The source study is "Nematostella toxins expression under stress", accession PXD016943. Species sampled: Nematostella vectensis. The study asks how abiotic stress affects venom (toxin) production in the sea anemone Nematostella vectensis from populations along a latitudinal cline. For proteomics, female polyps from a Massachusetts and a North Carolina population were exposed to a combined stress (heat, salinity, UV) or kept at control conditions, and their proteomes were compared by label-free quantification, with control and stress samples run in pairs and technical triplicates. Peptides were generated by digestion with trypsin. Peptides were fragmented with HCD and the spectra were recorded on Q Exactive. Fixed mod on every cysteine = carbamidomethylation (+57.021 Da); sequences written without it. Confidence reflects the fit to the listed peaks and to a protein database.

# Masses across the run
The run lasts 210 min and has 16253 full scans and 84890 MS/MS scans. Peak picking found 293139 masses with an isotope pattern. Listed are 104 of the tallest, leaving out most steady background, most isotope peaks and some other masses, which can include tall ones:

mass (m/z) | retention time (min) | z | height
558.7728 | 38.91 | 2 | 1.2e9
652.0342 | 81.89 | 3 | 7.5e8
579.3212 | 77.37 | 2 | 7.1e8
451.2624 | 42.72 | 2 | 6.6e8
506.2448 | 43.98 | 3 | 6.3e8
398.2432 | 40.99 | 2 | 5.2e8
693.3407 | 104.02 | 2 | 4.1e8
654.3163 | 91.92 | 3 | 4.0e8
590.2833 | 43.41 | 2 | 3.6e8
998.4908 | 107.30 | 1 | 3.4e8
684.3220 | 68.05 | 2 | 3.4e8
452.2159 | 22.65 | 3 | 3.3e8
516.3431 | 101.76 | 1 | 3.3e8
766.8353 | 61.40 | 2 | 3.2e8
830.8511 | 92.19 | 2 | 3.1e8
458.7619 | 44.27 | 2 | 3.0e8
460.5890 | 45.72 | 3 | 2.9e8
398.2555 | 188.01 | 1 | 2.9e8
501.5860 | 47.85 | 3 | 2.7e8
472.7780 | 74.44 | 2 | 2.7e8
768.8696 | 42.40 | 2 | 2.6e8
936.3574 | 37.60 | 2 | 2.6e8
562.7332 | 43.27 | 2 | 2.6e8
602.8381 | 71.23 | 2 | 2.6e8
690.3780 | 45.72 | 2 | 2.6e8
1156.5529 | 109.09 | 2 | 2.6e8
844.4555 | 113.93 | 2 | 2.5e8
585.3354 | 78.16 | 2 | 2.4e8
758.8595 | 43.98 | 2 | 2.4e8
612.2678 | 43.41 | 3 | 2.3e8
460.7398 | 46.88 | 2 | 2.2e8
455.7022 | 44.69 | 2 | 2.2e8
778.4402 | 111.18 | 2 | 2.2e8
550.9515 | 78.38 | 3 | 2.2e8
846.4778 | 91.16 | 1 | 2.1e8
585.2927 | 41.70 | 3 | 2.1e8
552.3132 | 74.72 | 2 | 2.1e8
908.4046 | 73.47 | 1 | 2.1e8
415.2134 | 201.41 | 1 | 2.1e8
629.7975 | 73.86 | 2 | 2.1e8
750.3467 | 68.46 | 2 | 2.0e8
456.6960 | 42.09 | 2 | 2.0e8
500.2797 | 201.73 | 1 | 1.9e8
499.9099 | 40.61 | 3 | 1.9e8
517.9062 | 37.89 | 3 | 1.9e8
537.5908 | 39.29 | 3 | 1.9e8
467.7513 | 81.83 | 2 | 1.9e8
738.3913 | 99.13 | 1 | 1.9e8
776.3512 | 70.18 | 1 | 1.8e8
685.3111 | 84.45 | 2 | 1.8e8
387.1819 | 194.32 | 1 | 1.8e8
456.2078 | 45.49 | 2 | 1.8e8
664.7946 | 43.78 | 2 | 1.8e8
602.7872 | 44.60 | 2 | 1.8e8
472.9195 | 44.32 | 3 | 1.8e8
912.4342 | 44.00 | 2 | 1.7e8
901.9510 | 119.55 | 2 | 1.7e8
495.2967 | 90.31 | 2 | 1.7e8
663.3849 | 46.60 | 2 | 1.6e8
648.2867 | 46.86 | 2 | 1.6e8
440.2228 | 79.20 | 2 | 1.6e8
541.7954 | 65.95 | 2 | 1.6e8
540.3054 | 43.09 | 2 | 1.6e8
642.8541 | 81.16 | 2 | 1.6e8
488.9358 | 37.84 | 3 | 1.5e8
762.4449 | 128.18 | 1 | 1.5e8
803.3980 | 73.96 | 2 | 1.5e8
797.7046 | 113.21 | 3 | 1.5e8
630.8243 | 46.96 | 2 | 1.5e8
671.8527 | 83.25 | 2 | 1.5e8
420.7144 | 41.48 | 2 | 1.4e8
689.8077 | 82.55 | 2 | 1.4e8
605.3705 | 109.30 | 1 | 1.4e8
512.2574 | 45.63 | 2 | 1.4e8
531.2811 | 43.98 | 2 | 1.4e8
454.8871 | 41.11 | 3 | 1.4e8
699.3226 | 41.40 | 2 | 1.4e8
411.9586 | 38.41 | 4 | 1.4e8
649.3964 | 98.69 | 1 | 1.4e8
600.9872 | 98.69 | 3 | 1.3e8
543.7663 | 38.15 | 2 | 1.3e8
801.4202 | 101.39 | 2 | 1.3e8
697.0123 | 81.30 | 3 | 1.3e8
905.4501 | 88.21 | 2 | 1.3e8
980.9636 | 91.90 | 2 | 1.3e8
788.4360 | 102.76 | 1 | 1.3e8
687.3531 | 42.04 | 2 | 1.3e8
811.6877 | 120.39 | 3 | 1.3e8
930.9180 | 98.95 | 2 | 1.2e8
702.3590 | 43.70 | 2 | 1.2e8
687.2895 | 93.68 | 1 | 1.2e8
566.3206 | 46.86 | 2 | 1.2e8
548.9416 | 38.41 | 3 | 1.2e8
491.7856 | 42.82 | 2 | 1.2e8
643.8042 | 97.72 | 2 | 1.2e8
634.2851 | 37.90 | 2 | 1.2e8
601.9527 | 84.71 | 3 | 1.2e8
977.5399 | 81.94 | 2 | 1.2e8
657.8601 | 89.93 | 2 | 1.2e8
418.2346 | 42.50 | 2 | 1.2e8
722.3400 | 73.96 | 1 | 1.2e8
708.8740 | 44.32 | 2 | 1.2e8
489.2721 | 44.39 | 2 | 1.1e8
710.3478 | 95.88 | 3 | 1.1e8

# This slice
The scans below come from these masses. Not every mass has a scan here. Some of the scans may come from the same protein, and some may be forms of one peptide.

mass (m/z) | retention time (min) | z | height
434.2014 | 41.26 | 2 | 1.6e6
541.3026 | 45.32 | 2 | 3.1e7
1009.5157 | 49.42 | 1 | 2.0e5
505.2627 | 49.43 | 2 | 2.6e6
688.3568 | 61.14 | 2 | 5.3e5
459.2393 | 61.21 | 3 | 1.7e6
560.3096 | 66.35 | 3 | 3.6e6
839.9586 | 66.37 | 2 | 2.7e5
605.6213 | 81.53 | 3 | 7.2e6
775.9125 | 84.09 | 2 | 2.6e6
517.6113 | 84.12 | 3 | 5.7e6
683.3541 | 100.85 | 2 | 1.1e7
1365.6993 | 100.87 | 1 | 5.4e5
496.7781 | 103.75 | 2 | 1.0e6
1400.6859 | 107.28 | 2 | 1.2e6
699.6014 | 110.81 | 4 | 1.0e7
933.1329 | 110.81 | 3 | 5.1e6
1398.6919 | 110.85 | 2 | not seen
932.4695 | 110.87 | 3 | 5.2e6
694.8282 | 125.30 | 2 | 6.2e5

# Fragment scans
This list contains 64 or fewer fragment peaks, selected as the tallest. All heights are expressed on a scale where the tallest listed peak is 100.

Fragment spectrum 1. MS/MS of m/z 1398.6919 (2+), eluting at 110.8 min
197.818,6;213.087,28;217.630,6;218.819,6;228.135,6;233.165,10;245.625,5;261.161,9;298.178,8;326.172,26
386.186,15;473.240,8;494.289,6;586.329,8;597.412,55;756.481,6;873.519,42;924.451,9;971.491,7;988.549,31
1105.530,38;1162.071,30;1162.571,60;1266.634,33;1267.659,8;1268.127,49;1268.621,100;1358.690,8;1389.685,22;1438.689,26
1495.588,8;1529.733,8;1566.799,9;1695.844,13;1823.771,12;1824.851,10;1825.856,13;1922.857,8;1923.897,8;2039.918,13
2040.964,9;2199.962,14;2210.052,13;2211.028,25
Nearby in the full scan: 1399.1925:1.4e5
Shortlist:
1) FLPDLPCKEEKGDYDDFEPVLLR via the M+1 peak (high)
Fragment annotation:
- 1268.621: y21++ iso1
- 1162.571: y19++ iso1
- 597.412: y5
- 1268.127: y21++
- 873.519: y7
- 1105.530: y18++
- 1266.634: y10
- 988.549: y8
- 1162.071: y19++
- 213.087: int. PD
- 1438.689: y12
- 326.172: int. LPD
- 1389.685: p-NH3++
- 386.186: int. PCK
- 2210.052: y18
- 1825.856: y15 iso1
- 1695.844: y14
- 233.165: a2
- 1824.851: y15
- 261.161: b2
- 1566.799: y13
- 1529.733: b13
- 473.240: b4
- 586.329: b5
- 1922.857: b16
- 971.491: b8

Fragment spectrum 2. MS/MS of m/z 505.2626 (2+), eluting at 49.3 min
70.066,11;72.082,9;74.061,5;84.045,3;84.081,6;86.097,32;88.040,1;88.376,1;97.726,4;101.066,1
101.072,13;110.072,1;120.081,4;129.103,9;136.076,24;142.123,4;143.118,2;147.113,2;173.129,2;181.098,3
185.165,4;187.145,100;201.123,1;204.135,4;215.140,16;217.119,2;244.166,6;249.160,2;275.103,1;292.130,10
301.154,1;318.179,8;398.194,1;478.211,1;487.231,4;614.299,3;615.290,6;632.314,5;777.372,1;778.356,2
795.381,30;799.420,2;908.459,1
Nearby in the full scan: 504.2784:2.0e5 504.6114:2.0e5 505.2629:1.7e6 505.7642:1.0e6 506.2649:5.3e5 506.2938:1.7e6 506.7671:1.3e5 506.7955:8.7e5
Shortlist:
1) TIYQWNGK (fairly high)
Fragment annotation:
- 187.145: a2
- 86.097: imm L/I
- 795.381: y6
- 136.076: imm Y
- 215.140: b2
- 101.072: imm Q
- 292.130: int. YQ
- 129.103: y1-H2O
- 318.179: y3
- 84.081: imm K-NH3
- 615.290: y5-NH3
- 74.061: a1
- 632.314: y5
- 487.231: y4-NH3
- 204.135: y2
- 84.045: imm Q-NH3
- 147.113: y1
- 778.356: y6-NH3
- 398.194: y6++
- 301.154: y3-NH3
- 478.211: int. YQW
- 908.459: y7

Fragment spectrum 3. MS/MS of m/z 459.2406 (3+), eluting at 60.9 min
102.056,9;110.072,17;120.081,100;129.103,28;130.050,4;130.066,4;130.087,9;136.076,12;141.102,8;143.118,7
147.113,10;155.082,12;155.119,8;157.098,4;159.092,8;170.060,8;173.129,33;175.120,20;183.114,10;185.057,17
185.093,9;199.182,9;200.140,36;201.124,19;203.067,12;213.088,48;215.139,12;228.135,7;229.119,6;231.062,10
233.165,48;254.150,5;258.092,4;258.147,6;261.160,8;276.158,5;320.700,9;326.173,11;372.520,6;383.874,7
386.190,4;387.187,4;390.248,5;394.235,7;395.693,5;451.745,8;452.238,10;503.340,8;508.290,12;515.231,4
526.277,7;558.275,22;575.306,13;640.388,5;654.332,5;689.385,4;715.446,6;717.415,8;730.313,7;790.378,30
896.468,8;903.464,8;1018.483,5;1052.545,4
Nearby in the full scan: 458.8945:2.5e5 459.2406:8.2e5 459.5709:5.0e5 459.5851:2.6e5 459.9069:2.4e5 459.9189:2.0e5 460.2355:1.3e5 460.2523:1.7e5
Shortlist:
1) FLPDLPCKEEK (high)
Fragment annotation:
- 120.081: imm F
- 233.165: a2
- 790.378: y6
- 129.103: y1-H2O
- 558.275: y9++
- 326.173: int. LPD
- 452.238: y7++
- 147.113: y1
- 102.056: imm E
- 130.087: y1-NH3
- 903.464: y7
- 261.160: b2
- 372.520: y9+++
- 258.147: y2-H2O
- 1018.483: y8
- 395.693: y6++
- 276.158: y2
- 515.231: int. PCKE
- 387.187: y3-H2O

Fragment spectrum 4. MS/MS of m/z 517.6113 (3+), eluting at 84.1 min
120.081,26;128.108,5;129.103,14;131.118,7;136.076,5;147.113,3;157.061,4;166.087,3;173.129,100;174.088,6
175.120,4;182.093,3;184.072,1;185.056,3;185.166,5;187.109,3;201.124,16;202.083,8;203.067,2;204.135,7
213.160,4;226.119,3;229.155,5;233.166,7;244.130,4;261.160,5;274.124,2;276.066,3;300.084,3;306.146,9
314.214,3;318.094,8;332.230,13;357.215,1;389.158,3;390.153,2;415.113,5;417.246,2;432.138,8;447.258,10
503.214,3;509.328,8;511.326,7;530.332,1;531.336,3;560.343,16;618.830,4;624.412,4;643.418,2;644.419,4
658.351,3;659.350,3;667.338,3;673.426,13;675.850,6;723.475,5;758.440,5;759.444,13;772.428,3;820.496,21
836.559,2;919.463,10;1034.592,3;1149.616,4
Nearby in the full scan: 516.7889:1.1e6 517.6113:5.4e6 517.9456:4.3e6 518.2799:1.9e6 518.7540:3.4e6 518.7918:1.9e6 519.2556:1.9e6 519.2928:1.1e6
Shortlist:
1) SLNSDDVFILDKGK (high)
Fragment annotation:
- 173.129: a2
- 120.081: imm F
- 820.496: y7
- 201.124: b2
- 560.343: y5
- 129.103: y1-H2O
- 332.230: y3
- 673.426: y6
- 447.258: y4
- 202.083: int. NS
- 432.138: int. NSDD
- 318.094: int. SDD
- 233.166: int. FI-CO
- 204.135: y2
- 174.088: int. NS-CO
- 675.850: y12++
- 261.160: int. FI
- 1149.616: y10
- 244.130: int. DK
- 618.830: y11++
- 187.109: y2-NH3
- 300.084: int. SDD-H2O
- 1034.592: y9
- 185.056: int. SD-H2O
- 667.338: y12-NH3++
- 147.113: y1
- 203.067: int. SD
- 184.072: int. NS-H2O
- 357.215: int. LDK
Probably co-isolated: QAIVIPIGPK (2+, m/z 518.34): y5 511.326, y6 624.412, y7 723.475, y8 836.559

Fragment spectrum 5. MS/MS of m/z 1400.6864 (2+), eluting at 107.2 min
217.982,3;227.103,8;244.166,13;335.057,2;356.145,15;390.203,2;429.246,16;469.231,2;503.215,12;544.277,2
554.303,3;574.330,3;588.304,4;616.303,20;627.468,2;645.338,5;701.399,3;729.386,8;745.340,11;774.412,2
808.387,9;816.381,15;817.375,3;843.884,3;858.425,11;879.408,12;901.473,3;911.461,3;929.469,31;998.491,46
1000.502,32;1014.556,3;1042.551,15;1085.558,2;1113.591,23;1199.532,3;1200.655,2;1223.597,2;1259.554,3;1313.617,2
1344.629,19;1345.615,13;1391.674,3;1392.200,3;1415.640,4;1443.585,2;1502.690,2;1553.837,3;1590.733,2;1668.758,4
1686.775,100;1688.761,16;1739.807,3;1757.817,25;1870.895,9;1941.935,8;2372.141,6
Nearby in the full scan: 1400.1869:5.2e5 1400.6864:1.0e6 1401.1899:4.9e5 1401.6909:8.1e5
Shortlist:
1) LPEEFLEALAPSSAPSSGHAYTDGQPK via the M+1 peak (high)
Fragment annotation:
- 1686.775: y17
- 929.469: b8
- 1757.817: y18
- 1113.591: b10
- 616.303: b5
- 1344.629: y13
- 429.246: y4
- 1042.551: b9
- 356.145: int. PEE
- 244.166: y2
- 503.215: int. PEEF
- 858.425: b7
- 745.340: int. PEEFLE
- 808.387: y7
- 1870.895: y19
- 1941.935: y20
- 227.103: int. PE
- 729.386: b6
- 588.304: a5
- 1668.758: y17-H2O
- 1415.640: y14
- 1014.556: a9
- 1391.674: p-NH3++
- 901.473: a8
- 1739.807: y18-H2O
- 911.461: b8-H2O
- 843.884: y17++
- 1502.690: y15
- 469.231: b4
- 390.203: int. EFL
- 544.277: y5

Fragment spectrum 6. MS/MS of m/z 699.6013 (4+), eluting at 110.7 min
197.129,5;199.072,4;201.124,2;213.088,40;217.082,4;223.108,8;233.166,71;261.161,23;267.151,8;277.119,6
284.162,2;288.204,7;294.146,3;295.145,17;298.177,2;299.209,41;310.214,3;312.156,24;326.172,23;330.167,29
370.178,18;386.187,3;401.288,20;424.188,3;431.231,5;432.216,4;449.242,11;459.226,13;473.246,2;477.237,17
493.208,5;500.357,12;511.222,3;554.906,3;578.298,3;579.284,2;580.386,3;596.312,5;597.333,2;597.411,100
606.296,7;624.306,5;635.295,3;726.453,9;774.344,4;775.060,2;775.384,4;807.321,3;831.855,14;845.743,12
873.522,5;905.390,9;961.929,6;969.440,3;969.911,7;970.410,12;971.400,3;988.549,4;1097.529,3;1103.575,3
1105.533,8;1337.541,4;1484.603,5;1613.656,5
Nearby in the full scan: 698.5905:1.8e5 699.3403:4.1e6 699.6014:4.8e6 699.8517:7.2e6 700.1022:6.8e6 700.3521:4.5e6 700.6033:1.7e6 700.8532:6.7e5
Relative to scan 3, the neutral mass is about 1419.68 Da heavier. Recurring here: scan 3's b2. Moved by the same mass, divided by the ion's charge: scan 3's y6++ to 1105.533 (y18++ here), y9+++ to 845.743 (y21+++ here).
Shortlist:
1) FLPDLPCKEEKGDYDDFEPVLLR (high)
Fragment annotation:
- 597.411: y5
- 233.166: a2
- 299.209: y5++
- 213.088: int. PD
- 261.161: b2
- 326.172: int. LPD
- 401.288: y3
- 845.743: y21+++
- 500.357: y4
- 726.453: y6
- 1105.533: y18++
- 606.296: b10-H2O++
- 288.204: y2
- 961.929: b16++
- 277.119: int. FE
- 873.522: y7
- 197.129: int. PV
- 775.384: y13-NH3++
- 988.549: y8
- 386.187: int. PCK
- 310.214: int. PVL
- 1103.575: y9
- 580.386: y5-NH3
- 473.246: b4

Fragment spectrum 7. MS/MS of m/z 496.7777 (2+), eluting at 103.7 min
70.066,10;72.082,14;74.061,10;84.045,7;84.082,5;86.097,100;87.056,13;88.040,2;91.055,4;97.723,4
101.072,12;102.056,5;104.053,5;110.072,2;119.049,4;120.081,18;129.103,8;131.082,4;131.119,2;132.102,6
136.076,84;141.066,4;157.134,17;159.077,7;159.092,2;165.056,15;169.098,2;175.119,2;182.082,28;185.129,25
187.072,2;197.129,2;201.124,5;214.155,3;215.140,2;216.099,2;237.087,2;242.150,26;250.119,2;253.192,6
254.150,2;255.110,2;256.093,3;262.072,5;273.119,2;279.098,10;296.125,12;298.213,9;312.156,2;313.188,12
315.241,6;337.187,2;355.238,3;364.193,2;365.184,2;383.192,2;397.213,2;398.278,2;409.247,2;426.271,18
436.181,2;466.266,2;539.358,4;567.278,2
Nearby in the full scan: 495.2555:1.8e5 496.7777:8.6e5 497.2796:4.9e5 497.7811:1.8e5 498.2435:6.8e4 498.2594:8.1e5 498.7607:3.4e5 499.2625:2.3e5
Shortlist:
1) LALQIGTNY (high)
Fragment annotation:
- 86.097: imm L/I
- 136.076: imm Y
- 182.082: y1
- 242.150: int. LQ
- 185.129: b2
- 426.271: b4
- 157.134: a2
- 87.056: imm N
- 313.188: int. ALQ
- 296.125: y2
- 101.072: imm Q
- 279.098: y2-NH3
- 74.061: imm T
- 298.213: b3
- 84.045: imm Q-NH3
- 159.077: int. GT
- 131.082: int. GT-CO
- 539.358: b5
- 141.066: int. GT-H2O
- 214.155: int. LQ-CO
- 216.099: int. TN
- 273.119: int. GTN
- 409.247: b4-NH3
- 398.278: a4
- 255.110: int. GTN-H2O
- 436.181: y4-H2O
- 567.278: y5

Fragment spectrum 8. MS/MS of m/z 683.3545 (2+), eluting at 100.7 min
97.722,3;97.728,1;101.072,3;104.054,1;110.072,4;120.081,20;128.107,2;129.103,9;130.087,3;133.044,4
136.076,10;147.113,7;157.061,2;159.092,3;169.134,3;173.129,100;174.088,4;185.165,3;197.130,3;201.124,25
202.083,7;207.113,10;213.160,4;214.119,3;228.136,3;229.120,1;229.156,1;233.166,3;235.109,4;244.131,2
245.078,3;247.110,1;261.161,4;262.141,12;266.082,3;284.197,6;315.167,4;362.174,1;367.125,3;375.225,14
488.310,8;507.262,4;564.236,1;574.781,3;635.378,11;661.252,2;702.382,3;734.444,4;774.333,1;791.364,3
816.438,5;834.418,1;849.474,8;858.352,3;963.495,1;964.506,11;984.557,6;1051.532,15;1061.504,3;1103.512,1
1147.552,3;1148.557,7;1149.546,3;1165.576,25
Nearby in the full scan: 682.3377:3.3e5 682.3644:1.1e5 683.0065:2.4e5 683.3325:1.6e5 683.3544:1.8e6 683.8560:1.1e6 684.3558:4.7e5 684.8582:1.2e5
Against scan 4, the neutral mass is about 185.12 Da lighter. Recurring here: that scan's b2 and y1. Moved by the same mass: scan 4's y4 to 262.141 (y2 here), y5 to 375.225 (y3 here), y6 to 488.310 (y4 here), y7 to 635.378 (y5 here), y9 to 849.474 (y7 here).
Shortlist:
1) SLNSDDVFILDK (high)
Fragment annotation:
- 173.129: a2
- 201.124: b2
- 1165.576: y10
- 120.081: imm F
- 1051.532: y9
- 375.225: y3
- 262.141: y2
- 635.378: y5
- 964.506: y8
- 129.103: y1-H2O
- 488.310: y4
- 849.474: y7
- 147.113: y1
- 202.083: int. NS
- 1148.557: y10-NH3
- 734.444: y6
- 174.088: int. NS-CO
- 261.161: int. FI
- 315.167: b3
- 233.166: int. FI-CO
- 228.136: int. LN
- 130.087: y1-NH3
- 574.781: y10-NH3++
- 244.131: y2-H2O
- 229.120: int. LD
- 362.174: int. DVF

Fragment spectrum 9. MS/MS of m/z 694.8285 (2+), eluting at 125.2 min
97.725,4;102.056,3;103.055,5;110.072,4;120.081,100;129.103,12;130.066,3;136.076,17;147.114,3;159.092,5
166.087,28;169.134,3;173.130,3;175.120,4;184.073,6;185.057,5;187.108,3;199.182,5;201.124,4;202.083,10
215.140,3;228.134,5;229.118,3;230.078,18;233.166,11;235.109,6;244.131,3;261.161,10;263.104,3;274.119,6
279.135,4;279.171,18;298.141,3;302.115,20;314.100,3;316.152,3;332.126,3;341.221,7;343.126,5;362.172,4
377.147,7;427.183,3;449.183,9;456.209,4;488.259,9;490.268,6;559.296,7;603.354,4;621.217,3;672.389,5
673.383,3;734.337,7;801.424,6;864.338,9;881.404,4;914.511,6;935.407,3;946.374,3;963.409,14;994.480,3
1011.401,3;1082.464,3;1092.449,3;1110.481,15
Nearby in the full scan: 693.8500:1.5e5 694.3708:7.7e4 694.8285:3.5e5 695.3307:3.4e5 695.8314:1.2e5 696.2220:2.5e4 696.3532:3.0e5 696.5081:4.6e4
Shortlist:
1) NDFDEKDVFLF (high)
Fragment annotation:
- 120.081: imm F
- 166.087: y1
- 230.078: b2
- 279.171: y2
- 1110.481: b9
- 963.409: b8
- 261.161: y2-H2O
- 202.083: a2
- 864.338: b7
- 377.147: b3
- 490.268: int. KDVF
- 235.109: int. DF-CO
- 362.172: int. DVF
- 102.056: imm E
- 621.217: b5
- 263.104: int. DF
- 244.131: int. KD

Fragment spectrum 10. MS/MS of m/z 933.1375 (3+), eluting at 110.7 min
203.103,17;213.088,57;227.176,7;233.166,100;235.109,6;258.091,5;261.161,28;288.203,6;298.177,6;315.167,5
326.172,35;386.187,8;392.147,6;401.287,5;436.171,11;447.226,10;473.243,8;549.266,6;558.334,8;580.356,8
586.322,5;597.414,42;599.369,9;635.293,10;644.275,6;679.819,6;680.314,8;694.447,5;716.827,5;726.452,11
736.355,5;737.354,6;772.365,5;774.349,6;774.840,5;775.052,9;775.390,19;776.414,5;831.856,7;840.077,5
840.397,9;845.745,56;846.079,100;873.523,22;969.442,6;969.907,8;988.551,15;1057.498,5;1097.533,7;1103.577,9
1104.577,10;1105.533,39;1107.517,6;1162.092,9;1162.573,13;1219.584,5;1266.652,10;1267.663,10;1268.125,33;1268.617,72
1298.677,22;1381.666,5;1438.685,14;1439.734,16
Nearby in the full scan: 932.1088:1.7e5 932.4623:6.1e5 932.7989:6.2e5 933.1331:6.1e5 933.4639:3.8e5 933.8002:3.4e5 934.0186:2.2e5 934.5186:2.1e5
Shortlist:
1) FLPDLPCKEEKGDYDDFEPVLLR via the M+2 peak (high)
Fragment annotation:
- 233.166: a2
- 846.079: y21+++ iso1
- 1268.617: y21++ iso1
- 845.745: y21+++
- 597.414: y5
- 1105.533: y18++
- 326.172: int. LPD
- 1268.125: y21++
- 261.161: b2
- 873.523: y7
- 775.390: y13-NH3++
- 988.551: y8
- 1438.685: y12
- 726.452: y6
- 1267.663: y10 iso1
- 1266.652: y10
- 1104.577: y9 iso1
- 1103.577: y9
- 473.243: b4
- 558.334: a5
- 386.187: int. PCK
- 644.275: int. PCKEE
- 392.147: int. DFE
- 288.203: y2
- 315.167: int. EKG
- 772.365: int. PCKEEK
- 1381.666: y11
- 1219.584: y20++
- 401.287: y3
- 586.322: b5

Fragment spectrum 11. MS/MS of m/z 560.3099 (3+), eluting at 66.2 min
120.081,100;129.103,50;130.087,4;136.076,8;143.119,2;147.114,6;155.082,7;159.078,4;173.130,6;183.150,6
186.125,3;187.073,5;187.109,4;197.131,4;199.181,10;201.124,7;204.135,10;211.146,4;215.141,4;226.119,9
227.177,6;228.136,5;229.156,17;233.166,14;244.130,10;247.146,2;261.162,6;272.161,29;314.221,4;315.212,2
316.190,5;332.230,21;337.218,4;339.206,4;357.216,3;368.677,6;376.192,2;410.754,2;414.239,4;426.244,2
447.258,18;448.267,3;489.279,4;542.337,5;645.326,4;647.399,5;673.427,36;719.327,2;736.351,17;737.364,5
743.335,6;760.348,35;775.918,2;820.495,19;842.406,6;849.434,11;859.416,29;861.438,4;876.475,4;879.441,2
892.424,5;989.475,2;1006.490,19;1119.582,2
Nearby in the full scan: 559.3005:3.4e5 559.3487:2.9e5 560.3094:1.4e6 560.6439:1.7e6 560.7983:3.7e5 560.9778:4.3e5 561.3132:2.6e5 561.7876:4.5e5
Against scan 4, this peptide measures about 128.10 Da heavier. Recurring here: scan 4's y1, y2, y3, y4, y6 and y7.
Shortlist:
1) KSLNSDDVFILDKGK (high)
Fragment annotation:
- 120.081: imm F
- 129.103: y1-H2O
- 673.427: y6
- 760.348: b7
- 272.161: y5-NH3++
- 859.416: b8
- 332.230: y3
- 1006.490: b9
- 820.495: y7
- 447.258: y4
- 233.166: int. FI-CO
- 204.135: y2
- 199.181: int. IL-CO
- 244.130: int. DK
- 201.124: int. SL
- 227.177: int. IL
- 261.162: int. FI
- 842.406: b8-NH3
- 743.335: b7-NH3
- 173.130: int. SL-CO
- 147.114: y1
- 228.136: int. LN
- 542.337: y5-H2O
- 314.221: y3-H2O
- 187.109: y2-NH3
- 645.326: b6
- 337.218: y6++
- 414.239: int. LDKG
- 130.087: y1-NH3
- 357.216: int. LDK
- 186.125: y2-H2O
- 775.918: y14++
- 247.146: int. VF
- 989.475: b9-NH3
- 1119.582: b10
- 410.754: y7++

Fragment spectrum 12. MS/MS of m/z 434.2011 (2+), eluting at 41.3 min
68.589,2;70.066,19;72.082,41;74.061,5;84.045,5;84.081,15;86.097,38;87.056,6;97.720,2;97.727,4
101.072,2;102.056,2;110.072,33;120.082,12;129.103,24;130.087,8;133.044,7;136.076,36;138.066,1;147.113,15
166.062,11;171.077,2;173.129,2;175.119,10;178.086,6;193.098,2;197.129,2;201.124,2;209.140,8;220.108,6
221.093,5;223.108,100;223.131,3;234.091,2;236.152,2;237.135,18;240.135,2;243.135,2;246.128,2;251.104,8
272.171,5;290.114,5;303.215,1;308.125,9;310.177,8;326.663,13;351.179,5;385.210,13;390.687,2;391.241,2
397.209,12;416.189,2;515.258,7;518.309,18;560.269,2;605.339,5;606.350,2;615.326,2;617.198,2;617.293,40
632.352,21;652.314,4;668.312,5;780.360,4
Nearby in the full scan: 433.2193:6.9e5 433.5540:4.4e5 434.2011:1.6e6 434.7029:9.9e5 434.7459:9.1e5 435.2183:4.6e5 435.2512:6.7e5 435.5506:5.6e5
Shortlist:
1) SYGYSYK (high)
Fragment annotation:
- 223.108: a2
- 617.293: y5
- 136.076: imm Y
- 129.103: y1-H2O
- 147.113: y1
- 84.081: imm K-NH3
- 397.209: y3
- 308.125: b3
- 310.177: y2
- 251.104: b2
- 130.087: y1-NH3
- 290.114: b3-H2O
- 780.360: y6
- 390.687: y6++
- 560.269: y4

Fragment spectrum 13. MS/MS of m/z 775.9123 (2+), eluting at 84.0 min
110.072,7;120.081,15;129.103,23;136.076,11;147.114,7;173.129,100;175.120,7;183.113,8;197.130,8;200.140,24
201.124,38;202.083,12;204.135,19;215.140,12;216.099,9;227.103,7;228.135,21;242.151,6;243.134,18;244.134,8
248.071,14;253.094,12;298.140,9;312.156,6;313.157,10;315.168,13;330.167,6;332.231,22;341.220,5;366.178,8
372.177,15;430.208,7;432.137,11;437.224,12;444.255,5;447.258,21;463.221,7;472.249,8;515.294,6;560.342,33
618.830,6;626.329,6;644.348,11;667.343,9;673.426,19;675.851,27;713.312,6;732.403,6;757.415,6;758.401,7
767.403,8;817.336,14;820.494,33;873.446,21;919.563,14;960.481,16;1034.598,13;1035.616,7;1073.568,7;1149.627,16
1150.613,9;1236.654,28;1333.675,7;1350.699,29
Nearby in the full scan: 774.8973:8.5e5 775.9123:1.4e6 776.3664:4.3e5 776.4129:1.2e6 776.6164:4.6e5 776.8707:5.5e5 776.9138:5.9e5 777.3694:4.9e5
The same neutral mass as scan 4, in a different charge state and at about the same time. Shared peaks include scan 4's y4, y5, y6, y7, y9, y10, y11++ and y12++.
Shortlist:
1) SLNSDDVFILDKGK (high)
Fragment annotation:
- 173.129: a2
- 201.124: b2
- 560.342: y5
- 820.494: y7
- 1350.699: y12
- 1236.654: y11
- 675.851: y12++
- 200.140: int. LN-CO
- 129.103: y1-H2O
- 332.231: y3
- 447.258: y4
- 228.135: int. LN
- 673.426: y6
- 204.135: y2
- 1149.627: y10
- 120.081: imm F
- 919.563: y8
- 1034.598: y9
- 315.168: b3
- 202.083: int. NS
- 432.137: int. NSDD
- 667.343: y12-NH3++
- 298.140: b3-NH3
- 183.113: b2-H2O
- 767.403: p-NH3++
- 1333.675: y12-NH3
- 147.114: y1
- 713.312: b7-H2O
- 618.830: y11++

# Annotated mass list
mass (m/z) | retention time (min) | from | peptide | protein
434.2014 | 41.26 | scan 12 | SYGYSYK | Gelsolin-like domain-containing protein (A7RGU9)
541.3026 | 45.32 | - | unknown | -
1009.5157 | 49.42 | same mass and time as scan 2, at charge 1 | TIYQWNGK | Gelsolin-like domain-containing protein (A7RGU9)
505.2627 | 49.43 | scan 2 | TIYQWNGK | Gelsolin-like domain-containing protein (A7RGU9)
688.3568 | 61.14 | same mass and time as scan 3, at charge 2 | FLPDLPCKEEK | Gelsolin-like domain-containing protein (A7RGU9)
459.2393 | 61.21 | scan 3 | FLPDLPCKEEK | Gelsolin-like domain-containing protein (A7RGU9)
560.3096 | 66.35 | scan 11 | KSLNSDDVFILDKGK | Gelsolin-like domain-containing protein (A7RGU9)
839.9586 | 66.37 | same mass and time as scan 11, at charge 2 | KSLNSDDVFILDKGK | Gelsolin-like domain-containing protein (A7RGU9)
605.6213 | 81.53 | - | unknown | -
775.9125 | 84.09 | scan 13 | SLNSDDVFILDKGK | Gelsolin-like domain-containing protein (A7RGU9)
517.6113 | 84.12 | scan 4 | SLNSDDVFILDKGK | Gelsolin-like domain-containing protein (A7RGU9)
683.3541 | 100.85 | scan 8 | SLNSDDVFILDK | Gelsolin-like domain-containing protein (A7RGU9)
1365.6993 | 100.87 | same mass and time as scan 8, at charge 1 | SLNSDDVFILDK | Gelsolin-like domain-containing protein (A7RGU9)
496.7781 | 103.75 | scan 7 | LALQIGTNY | Gelsolin-like domain-containing protein (A7RGU9)
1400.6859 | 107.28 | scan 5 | LPEEFLEALAPSSAPSSGHAYTDGQPK via the M+1 peak | Gelsolin-like domain-containing protein (A7RGU9)
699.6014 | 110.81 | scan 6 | FLPDLPCKEEKGDYDDFEPVLLR | Gelsolin-like domain-containing protein (A7RGU9)
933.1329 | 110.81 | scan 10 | FLPDLPCKEEKGDYDDFEPVLLR via the M+2 peak | Gelsolin-like domain-containing protein (A7RGU9)
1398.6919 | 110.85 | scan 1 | FLPDLPCKEEKGDYDDFEPVLLR via the M+1 peak | Gelsolin-like domain-containing protein (A7RGU9)
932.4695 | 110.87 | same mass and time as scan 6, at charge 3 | FLPDLPCKEEKGDYDDFEPVLLR | Gelsolin-like domain-containing protein (A7RGU9)
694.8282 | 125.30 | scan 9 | NDFDEKDVFLF | Gelsolin-like domain-containing protein (A7RGU9)

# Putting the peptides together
- Scans 1, 2, 3, 4, 5, 6, 7, 8, 9, 10, 11, 12 and 13: 10 peptides of Gelsolin-like domain-containing protein (NEMVEDRAFT_v1g177729, A7RGU9). These scans cover residues 189-211, 254-276, 299-309, 330-338, 357-383 and 388-394 of its 395 residues.